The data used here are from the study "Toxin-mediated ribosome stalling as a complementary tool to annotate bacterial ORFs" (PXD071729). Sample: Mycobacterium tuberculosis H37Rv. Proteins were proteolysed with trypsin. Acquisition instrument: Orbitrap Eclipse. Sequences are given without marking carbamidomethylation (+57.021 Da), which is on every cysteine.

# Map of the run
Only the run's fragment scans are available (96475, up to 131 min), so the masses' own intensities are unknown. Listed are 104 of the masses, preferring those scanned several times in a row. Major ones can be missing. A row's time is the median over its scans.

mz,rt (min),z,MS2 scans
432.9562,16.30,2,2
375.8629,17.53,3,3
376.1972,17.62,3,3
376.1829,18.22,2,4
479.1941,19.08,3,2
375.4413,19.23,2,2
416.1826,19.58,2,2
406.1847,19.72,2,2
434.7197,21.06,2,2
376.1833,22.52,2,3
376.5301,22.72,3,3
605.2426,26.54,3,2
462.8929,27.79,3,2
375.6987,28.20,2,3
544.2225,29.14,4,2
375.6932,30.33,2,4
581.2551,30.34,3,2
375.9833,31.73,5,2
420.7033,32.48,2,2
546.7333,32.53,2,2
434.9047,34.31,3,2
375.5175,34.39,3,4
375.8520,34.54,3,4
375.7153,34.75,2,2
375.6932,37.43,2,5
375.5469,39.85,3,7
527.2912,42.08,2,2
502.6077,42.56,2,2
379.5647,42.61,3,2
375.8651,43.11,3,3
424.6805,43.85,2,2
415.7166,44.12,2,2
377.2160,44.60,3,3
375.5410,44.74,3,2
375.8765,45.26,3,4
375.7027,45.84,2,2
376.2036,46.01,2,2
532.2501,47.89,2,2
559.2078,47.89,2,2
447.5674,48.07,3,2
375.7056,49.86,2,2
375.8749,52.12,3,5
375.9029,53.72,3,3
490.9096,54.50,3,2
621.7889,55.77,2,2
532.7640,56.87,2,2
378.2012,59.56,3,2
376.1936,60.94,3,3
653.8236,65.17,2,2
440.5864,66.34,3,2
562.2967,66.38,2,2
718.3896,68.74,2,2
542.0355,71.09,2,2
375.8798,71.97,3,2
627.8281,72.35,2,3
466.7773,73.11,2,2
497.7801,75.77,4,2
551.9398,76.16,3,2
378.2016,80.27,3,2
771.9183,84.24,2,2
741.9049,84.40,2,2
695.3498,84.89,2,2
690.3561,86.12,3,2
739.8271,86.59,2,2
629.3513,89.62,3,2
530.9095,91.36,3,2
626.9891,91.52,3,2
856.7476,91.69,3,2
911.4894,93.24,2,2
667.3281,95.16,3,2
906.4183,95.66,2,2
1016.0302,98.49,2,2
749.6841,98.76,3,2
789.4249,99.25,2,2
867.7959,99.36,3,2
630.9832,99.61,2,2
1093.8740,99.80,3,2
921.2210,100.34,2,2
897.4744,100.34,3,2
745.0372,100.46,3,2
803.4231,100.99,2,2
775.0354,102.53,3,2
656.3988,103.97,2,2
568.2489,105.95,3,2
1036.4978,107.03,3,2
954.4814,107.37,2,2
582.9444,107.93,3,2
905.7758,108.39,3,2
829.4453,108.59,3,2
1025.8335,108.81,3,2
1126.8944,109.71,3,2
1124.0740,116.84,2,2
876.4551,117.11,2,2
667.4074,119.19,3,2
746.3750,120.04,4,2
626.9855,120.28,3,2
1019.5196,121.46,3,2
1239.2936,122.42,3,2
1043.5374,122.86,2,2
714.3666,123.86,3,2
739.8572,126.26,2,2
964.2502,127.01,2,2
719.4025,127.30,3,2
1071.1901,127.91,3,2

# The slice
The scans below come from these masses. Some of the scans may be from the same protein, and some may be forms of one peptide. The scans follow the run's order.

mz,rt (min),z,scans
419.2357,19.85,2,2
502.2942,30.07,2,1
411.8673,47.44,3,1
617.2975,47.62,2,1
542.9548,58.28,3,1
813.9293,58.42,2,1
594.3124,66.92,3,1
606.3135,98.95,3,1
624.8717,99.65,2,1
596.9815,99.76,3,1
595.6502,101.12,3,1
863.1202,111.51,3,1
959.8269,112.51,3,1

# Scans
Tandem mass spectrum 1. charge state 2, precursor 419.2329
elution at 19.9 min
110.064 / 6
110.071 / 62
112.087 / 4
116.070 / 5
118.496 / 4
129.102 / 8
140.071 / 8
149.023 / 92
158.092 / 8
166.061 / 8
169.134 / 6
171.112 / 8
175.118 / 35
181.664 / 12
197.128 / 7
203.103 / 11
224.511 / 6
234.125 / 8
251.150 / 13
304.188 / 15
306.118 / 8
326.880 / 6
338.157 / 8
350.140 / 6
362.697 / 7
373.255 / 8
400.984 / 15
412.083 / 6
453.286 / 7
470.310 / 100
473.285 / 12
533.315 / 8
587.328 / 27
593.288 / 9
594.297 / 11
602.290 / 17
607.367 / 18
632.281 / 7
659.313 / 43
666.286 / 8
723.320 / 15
Ions assigned: [(110.071, "immonium H"), (112.087, "immonium R-NH3"), (158.092, "y1-NH3"), (169.134, "int PV-CO"), (175.118, "y1"), (197.128, "int PV"), (203.103, "a2"), (304.188, "y5++"), (350.140, "b3-H2O"), (373.255, "y3"), (453.286, "y4-NH3"), (470.310, "y4"), (607.367, "y5")]
Possible identities:
* TEHPVVR: very high
Protein: Alpha-ketoglutarate-dependent sulfate ester dioxygenase (Rv3406, P9WKZ1)

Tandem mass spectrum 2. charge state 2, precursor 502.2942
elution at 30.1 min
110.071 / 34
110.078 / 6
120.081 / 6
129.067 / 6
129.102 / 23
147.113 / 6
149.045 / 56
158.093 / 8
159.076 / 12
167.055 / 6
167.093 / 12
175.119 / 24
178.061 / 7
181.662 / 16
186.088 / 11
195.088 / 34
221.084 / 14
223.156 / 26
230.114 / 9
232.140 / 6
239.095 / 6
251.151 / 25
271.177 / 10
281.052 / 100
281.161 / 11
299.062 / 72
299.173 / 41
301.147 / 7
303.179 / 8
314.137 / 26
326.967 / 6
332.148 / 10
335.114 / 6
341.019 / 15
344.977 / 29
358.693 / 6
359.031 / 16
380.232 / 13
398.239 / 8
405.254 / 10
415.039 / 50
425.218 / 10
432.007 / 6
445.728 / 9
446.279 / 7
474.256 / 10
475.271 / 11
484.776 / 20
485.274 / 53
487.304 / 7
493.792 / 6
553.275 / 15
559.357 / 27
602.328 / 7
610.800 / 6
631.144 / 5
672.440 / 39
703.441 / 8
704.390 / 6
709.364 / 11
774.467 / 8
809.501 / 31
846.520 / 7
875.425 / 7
Ions assigned: [(110.071, "immonium H"), (158.093, "y1-NH3"), (167.093, "a2"), (175.119, "y1"), (195.088, "b2"), (271.177, "y5-H2O++"), (314.137, "b3-H2O"), (332.148, "b3"), (405.254, "y7++"), (559.357, "y5"), (672.440, "y6"), (809.501, "y7")]
Possible identities:
* GHHLIVTAR: very high
Protein: Probable short-chain type dehydrogenase/reductase (Rv2509, I6Y9I3)

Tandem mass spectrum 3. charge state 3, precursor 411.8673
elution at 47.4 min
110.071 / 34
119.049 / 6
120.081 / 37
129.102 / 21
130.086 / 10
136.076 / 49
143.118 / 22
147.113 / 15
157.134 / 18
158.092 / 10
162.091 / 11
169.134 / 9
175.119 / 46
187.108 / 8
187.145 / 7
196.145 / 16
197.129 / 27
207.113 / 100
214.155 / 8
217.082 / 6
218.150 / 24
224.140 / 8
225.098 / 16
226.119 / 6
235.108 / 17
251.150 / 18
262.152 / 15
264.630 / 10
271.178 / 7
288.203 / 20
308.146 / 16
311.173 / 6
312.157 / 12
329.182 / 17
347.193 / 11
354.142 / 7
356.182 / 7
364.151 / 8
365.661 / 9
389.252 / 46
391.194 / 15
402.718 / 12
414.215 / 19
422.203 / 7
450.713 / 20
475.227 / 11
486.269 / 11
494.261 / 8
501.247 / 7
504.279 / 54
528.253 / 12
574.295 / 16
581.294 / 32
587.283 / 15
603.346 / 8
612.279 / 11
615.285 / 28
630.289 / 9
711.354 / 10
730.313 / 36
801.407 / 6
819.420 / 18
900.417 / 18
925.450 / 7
Ions assigned: [(110.071, "immonium H"), (120.081, "immonium F"), (158.092, "y1-NH3"), (175.119, "y1"), (207.113, "a2"), (217.082, "int ES"), (225.098, "int SH"), (235.108, "b2"), (262.152, "y2"), (264.630, "y4++"), (308.146, "y5++"), (354.142, "int SHE"), (365.661, "y6++"), (391.194, "b4"), (422.203, "b8++"), (450.713, "y8++"), (486.269, "b5-H2O"), (504.279, "b5"), (528.253, "y4"), (615.285, "y5"), (730.313, "y6"), (900.417, "y8")]
Possible identities:
* SFVGLDSHESR: very high
Protein: Alpha-ketoglutarate-dependent sulfate ester dioxygenase (Rv3406, P9WKZ1)
Probably co-isolated: YLHSEVDTLR (3+, m/z 411.55): y2 288.203, y3 389.252, b3 414.215, b4 501.247, y5 603.346, b5 630.289, y7 819.420

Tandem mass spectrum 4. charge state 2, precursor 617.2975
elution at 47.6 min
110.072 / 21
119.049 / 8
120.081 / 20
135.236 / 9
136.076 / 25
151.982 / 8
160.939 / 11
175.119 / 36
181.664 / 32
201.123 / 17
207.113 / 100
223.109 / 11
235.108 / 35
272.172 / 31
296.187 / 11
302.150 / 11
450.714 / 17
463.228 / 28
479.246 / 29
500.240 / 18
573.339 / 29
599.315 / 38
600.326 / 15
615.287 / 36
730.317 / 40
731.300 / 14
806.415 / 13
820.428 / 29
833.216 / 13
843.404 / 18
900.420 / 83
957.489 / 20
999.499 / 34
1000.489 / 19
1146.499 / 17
Same neutral mass as scan 3, in a different charge state and at about the same time. Recurring here: scan 3's b2, y1, y5, y6, y8 and y8++.
Ions assigned: [(110.072, "immonium H"), (120.081, "immonium F"), (175.119, "y1"), (207.113, "a2"), (235.108, "b2"), (450.714, "y8++"), (615.287, "y5"), (730.317, "y6"), (843.404, "b8"), (900.420, "y8"), (999.499, "y9")]
Possible identities:
* SFVGLDSHESR: very high
Protein: Alpha-ketoglutarate-dependent sulfate ester dioxygenase (Rv3406, P9WKZ1)

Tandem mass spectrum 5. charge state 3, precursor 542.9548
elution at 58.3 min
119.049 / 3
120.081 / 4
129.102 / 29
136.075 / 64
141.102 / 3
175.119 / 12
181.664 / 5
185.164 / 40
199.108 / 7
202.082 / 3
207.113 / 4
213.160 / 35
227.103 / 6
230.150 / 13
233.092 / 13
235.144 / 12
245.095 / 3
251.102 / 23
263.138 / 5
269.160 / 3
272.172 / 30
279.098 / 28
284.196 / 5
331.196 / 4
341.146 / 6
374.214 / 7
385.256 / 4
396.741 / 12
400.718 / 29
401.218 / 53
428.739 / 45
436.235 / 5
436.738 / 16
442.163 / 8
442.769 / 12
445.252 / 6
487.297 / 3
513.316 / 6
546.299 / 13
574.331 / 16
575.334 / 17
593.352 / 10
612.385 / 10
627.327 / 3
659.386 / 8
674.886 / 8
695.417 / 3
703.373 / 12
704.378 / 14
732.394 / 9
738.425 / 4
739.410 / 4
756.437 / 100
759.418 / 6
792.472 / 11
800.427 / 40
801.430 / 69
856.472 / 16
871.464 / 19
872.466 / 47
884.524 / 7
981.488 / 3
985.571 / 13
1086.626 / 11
Ions assigned: [(136.075, "immonium Y"), (175.119, "y1"), (251.102, "a2"), (279.098, "b2"), (331.196, "int TTK"), (374.214, "y3"), (442.163, "b3"), (442.769, "y8++"), (445.252, "y4"), (546.299, "y5"), (593.352, "y11++"), (627.327, "b11++"), (659.386, "y6"), (674.886, "y12++"), (732.394, "y13++"), (738.425, "y7-H2O"), (739.410, "y7-NH3"), (756.437, "y7"), (884.524, "y8"), (985.571, "y9"), (1086.626, "y10")]
Possible identities:
* YDYVTTKPLTAAQR: very high
Protein: Alpha-ketoglutarate-dependent sulfate ester dioxygenase (Rv3406, P9WKZ1)
Probably co-isolated: VLAPESLAQR (2+, m/z 542.31): b2 213.160, b3 284.196, y4 487.297, y5 574.331, y6 703.373, y7 800.427, y8 871.464

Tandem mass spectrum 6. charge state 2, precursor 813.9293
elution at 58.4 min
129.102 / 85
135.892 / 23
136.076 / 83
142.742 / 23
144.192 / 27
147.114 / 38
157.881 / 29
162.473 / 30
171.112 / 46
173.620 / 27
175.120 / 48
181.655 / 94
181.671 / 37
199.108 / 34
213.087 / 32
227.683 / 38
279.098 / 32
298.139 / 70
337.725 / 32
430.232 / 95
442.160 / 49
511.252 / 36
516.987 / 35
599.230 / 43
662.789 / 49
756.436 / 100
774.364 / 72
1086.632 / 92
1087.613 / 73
The same neutral mass as scan 5, in a different charge state and at about the same time. The peaks in common include that scan's b2, b3, y1, y7 and y10.
Ions assigned: [(136.076, "immonium Y"), (175.120, "y1"), (279.098, "b2"), (442.160, "b3"), (756.436, "y7"), (1086.632, "y10")]
Possible identities:
* YDYVTTKPLTAAQR: high
Protein: Alpha-ketoglutarate-dependent sulfate ester dioxygenase (Rv3406, P9WKZ1)

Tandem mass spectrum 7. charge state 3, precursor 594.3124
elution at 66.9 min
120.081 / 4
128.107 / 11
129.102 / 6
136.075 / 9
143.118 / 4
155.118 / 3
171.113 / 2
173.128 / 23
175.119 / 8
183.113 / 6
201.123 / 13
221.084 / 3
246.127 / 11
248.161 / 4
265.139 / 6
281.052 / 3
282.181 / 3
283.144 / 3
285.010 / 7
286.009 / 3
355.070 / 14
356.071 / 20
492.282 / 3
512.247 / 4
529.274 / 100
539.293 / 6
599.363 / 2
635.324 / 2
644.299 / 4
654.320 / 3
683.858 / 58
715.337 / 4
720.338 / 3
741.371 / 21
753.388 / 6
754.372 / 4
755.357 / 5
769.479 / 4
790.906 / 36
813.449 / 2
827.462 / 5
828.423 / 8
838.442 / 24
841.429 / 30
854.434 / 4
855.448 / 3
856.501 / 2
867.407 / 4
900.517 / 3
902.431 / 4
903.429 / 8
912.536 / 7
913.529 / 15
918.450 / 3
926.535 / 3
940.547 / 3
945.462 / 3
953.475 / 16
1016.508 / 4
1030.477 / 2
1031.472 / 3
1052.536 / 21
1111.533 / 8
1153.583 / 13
Ions assigned: [(173.128, "a2"), (175.119, "y1"), (183.113, "b2-H2O"), (201.123, "b2"), (265.139, "y4++"), (282.181, "b3-H2O"), (512.247, "y4-NH3"), (529.274, "y4"), (644.299, "y5"), (683.858, "y12++"), (715.337, "y6"), (741.371, "y13++"), (790.906, "y14++"), (828.423, "y7"), (841.429, "y15++"), (1111.533, "y10")]
Possible identities:
* VTVDVRPADLADPQER: very high
Protein: Probable short-chain type dehydrogenase/reductase (Rv2509, I6Y9I3)

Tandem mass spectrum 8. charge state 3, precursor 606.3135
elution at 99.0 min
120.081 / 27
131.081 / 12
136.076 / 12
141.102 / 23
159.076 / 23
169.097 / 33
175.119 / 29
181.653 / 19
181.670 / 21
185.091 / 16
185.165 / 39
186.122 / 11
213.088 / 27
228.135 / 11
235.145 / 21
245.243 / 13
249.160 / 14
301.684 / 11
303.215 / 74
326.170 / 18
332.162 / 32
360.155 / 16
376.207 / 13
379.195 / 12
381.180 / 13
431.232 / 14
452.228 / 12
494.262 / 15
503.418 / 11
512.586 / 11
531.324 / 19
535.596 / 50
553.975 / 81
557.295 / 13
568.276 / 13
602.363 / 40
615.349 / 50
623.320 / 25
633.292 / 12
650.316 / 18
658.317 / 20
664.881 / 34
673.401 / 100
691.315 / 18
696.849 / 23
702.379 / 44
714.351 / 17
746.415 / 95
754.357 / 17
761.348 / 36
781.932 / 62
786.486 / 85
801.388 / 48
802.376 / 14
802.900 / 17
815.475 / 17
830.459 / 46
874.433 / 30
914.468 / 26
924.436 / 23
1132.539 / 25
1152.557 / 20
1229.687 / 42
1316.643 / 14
Ions assigned: [(120.081, "immonium F"), (175.119, "y1"), (185.165, "a2"), (535.596, "y13+++"), (623.320, "y10++"), (696.849, "y11++"), (714.351, "y6"), (754.357, "y12++"), (801.388, "y7"), (802.900, "y13++"), (914.468, "y8"), (1132.539, "y9")]
Possible identities:
* LVPDFLW[Dioxidation]ISTEHTAR: high
Protein: Probable short-chain type dehydrogenase/reductase (Rv2509, I6Y9I3)

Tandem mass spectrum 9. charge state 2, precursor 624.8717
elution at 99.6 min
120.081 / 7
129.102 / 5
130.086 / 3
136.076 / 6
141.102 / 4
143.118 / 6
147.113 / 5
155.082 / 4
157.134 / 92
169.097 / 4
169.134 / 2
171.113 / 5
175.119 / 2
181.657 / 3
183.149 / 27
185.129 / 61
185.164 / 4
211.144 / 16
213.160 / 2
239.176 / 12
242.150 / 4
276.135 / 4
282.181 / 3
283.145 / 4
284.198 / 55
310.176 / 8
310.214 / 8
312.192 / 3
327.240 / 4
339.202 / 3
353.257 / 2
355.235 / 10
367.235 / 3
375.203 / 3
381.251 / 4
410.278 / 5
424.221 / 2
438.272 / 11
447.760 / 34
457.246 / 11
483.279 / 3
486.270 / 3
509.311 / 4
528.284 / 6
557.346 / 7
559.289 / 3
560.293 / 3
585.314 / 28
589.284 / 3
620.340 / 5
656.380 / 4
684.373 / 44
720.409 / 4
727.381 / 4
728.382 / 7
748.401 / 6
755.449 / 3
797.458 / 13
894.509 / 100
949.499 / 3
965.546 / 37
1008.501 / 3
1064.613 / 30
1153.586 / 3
Ions assigned: [(120.081, "immonium F"), (129.102, "y1-H2O"), (130.086, "y1-NH3"), (136.076, "immonium Y"), (141.102, "int AP-CO"), (143.118, "int VA-CO"), (147.113, "y1"), (157.134, "a2"), (169.097, "int AP"), (171.113, "int VA"), (183.149, "int PI-CO"), (185.129, "b2"), (185.164, "int IV-CO"), (211.144, "int PI"), (213.160, "int IV"), (276.135, "int GAF"), (282.181, "int API"), (284.198, "b3"), (310.176, "y2"), (310.214, "int PIV"), (327.240, "a4"), (355.235, "b4"), (367.235, "int PIVG"), (375.203, "int VGAF"), (381.251, "int IVAP"), (438.272, "int PIVGA"), (447.760, "y8++"), (457.246, "y3"), (483.279, "y9++"), (528.284, "y4"), (684.373, "y6"), (797.458, "y7"), (894.509, "y8"), (965.546, "y9"), (1064.613, "y10")]
Possible identities:
* AIVAPIVGAFYK: very high
Protein: Probable short-chain type dehydrogenase/reductase (Rv2509, I6Y9I3)

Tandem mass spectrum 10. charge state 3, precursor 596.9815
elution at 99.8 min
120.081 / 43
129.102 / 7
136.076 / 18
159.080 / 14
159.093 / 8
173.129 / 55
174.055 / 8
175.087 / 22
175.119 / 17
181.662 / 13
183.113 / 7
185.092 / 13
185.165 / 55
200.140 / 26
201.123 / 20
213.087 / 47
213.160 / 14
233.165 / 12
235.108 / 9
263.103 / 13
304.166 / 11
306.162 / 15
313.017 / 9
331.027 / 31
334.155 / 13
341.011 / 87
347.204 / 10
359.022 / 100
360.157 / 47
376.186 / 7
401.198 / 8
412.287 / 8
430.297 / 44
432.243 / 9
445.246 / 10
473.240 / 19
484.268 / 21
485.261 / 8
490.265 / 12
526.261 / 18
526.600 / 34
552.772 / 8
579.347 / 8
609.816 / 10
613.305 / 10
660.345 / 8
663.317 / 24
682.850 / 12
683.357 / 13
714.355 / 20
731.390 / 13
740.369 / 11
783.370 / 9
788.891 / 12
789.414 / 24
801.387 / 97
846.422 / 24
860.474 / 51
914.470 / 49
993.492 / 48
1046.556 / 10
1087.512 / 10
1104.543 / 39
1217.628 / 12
Against scan 8, the neutral mass is about 28.00 Da lighter. The peaks in common include scan 8's y1, y6, y7 and y8. Shifted by that mass, divided by the ion's charge: that scan's y9 to 1104.543, y11++ to 682.850, y12++ to 740.369, y13++ to 788.891, y13+++ to 526.261.
Ions assigned: [(120.081, "immonium F"), (159.093, "immonium W"), (175.119, "y1"), (185.165, "a2"), (213.160, "b2"), (347.204, "y3"), (360.157, "int PDF"), (376.186, "int DFL"), (401.198, "y7++"), (473.240, "int PDFL"), (484.268, "y4"), (526.261, "y13+++"), (526.600, "y13+++ isotope"), (552.772, "y9++"), (613.305, "y5"), (663.317, "int PDFLW[Trp->Kynurenin]"), (682.850, "y11++"), (683.357, "y11++ isotope"), (714.355, "y6"), (740.369, "y12++"), (783.370, "y7-H2O"), (788.891, "y13++"), (801.387, "y7"), (914.470, "y8"), (1087.512, "y9-NH3"), (1104.543, "y9"), (1217.628, "y10")]
Possible identities:
* LVPDFLW[Trp->Kynurenin]ISTEHTAR: high
Protein: Probable short-chain type dehydrogenase/reductase (Rv2509, I6Y9I3)

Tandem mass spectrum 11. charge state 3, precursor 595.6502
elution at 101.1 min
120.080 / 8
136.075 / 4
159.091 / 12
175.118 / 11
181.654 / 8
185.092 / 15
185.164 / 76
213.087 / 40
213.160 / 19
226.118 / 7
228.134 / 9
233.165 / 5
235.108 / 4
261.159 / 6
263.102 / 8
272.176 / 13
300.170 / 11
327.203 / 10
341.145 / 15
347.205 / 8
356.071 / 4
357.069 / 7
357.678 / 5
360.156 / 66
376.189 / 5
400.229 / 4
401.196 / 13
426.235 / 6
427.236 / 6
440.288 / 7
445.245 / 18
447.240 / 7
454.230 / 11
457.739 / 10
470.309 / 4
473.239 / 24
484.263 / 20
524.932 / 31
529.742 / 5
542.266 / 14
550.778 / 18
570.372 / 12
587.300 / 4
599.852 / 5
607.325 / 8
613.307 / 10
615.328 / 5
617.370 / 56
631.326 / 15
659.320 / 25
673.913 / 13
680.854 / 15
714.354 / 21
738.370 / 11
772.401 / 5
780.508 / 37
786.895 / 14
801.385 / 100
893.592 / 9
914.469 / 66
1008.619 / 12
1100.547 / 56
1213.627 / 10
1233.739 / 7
Against scan 10, this peptide measures about 3.99 Da lighter. Recurring here: that scan's y1, y3, y4, y5, y6, y7, y7++ and y8. Moved by the same mass, divided by the ion's charge: scan 10's y9 to 1100.547, y9++ to 550.778, y10 to 1213.627, y11++ to 680.854, y12++ to 738.370.
Ions assigned: [(120.080, "immonium F"), (159.091, "immonium W"), (175.118, "y1"), (185.092, "int PD-CO"), (185.164, "a2"), (213.087, "int PD"), (213.160, "b2"), (233.165, "int FL-CO"), (235.108, "int DF-CO"), (261.159, "int FL"), (263.102, "int DF"), (272.176, "int LW-CO"), (300.170, "int LW"), (347.205, "y3"), (357.678, "y6++"), (360.156, "int PDF"), (376.189, "int DFL"), (401.196, "y7++"), (447.240, "int FLW"), (457.739, "y8++"), (473.239, "int PDFL"), (484.263, "y4"), (524.932, "y13+++"), (542.266, "y9-NH3++"), (550.778, "y9++"), (607.325, "y10++"), (613.307, "y5"), (659.320, "int PDFLW"), (680.854, "y11++"), (714.354, "y6"), (738.370, "y12++"), (772.401, "int PDFLWI"), (786.895, "y13++"), (801.385, "y7"), (914.469, "y8"), (1100.547, "y9"), (1213.627, "y10")]
Possible identities:
* LVPDFLWISTEHTAR: very high
Protein: Probable short-chain type dehydrogenase/reductase (Rv2509, I6Y9I3)

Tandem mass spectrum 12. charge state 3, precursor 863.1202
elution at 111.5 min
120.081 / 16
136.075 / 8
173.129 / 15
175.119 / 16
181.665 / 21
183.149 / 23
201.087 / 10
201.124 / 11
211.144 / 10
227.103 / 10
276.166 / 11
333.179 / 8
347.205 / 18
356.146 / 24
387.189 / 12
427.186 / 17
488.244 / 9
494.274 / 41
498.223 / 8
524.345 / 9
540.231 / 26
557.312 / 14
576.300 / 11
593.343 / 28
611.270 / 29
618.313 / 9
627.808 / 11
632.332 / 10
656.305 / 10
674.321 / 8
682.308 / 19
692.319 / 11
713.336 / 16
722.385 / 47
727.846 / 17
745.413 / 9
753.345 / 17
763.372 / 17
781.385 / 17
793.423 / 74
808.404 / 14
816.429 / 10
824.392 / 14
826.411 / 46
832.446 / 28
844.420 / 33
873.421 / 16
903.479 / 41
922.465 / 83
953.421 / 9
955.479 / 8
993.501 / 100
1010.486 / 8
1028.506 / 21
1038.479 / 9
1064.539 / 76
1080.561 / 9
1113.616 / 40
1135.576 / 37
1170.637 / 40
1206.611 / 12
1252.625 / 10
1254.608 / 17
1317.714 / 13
Ions assigned: [(120.081, "immonium F"), (183.149, "a2"), (211.144, "b2"), (333.179, "y3"), (387.189, "y4-NH3"), (524.345, "b5"), (557.312, "y11++"), (632.332, "y6"), (745.413, "y7"), (832.446, "y8"), (903.479, "y9"), (1080.561, "b11-H2O"), (1113.616, "y11"), (1170.637, "y12"), (1252.625, "b13-H2O"), (1317.714, "y13")]
Possible identities:
* PISILCANAGTATFGPIASLDLAGEK: high
Protein: Probable short-chain type dehydrogenase/reductase (Rv2509, I6Y9I3)

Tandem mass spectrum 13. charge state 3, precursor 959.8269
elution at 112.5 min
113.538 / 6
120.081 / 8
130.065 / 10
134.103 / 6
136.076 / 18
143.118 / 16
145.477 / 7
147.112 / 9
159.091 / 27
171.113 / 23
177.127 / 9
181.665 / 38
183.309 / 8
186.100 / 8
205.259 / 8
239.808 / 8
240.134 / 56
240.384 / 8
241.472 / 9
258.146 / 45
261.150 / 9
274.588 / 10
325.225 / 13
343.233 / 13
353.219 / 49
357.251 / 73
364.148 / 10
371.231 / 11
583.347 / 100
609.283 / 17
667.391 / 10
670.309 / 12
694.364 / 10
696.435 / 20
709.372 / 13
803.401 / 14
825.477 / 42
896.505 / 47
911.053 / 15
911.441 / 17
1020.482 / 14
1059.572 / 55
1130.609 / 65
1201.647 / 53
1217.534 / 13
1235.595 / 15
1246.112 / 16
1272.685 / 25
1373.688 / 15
Ions assigned: [(136.076, "immonium Y"), (143.118, "a2"), (147.112, "y1"), (159.091, "immonium W"), (171.113, "b2"), (240.134, "b3-H2O"), (258.146, "b3"), (343.233, "a4"), (353.219, "b4-H2O"), (357.251, "y3"), (364.148, "int YAE"), (371.231, "b4"), (583.347, "y5"), (696.435, "y6"), (825.477, "y7"), (896.505, "y8"), (1059.572, "y9"), (1130.609, "y10"), (1201.647, "y11"), (1272.685, "y12")]
Possible identities:
* AVSLPSYGGSTLWANTAAAYAELPEPLK: very high
Protein: Alpha-ketoglutarate-dependent sulfate ester dioxygenase (Rv3406, P9WKZ1)

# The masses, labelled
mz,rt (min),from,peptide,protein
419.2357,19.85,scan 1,TEHPVVR,Rv3406
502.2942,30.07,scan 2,GHHLIVTAR,Probable short-chain type dehydrogenase/reductase (I6Y9I3)
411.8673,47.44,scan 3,SFVGLDSHESR,Rv3406
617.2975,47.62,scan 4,SFVGLDSHESR,Rv3406
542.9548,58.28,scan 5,YDYVTTKPLTAAQR,Rv3406
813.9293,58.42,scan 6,YDYVTTKPLTAAQR,Rv3406
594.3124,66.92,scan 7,VTVDVRPADLADPQER,Probable short-chain type dehydrogenase/reductase (I6Y9I3)
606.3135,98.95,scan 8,LVPDFLW[Dioxidation]ISTEHTAR,Probable short-chain type dehydrogenase/reductase (I6Y9I3)
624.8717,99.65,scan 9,AIVAPIVGAFYK,Probable short-chain type dehydrogenase/reductase (I6Y9I3)
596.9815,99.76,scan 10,LVPDFLW[Trp->Kynurenin]ISTEHTAR,Probable short-chain type dehydrogenase/reductase (I6Y9I3)
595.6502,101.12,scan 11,LVPDFLWISTEHTAR,Probable short-chain type dehydrogenase/reductase (I6Y9I3)
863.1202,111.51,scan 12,PISILCANAGTATFGPIASLDLAGEK,Probable short-chain type dehydrogenase/reductase (I6Y9I3)
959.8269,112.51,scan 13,AVSLPSYGGSTLWANTAAAYAELPEPLK,Rv3406

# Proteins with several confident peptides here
- Scans 1, 3, 4, 5, 6 and 13: 4 peptides of Alpha-ketoglutarate-dependent sulfate ester dioxygenase (Rv3406, P9WKZ1). These scans cover residues 115-142, 156-169, 182-188 and 206-216 of its 295 residues.
- Scans 2, 7, 8, 9, 10, 11 and 12: 5 peptides of Probable short-chain type dehydrogenase/reductase (Rv2509, I6Y9I3). These scans cover residues 33-41, 59-74, 85-110, 206-220 and 252-263 of its 268 residues.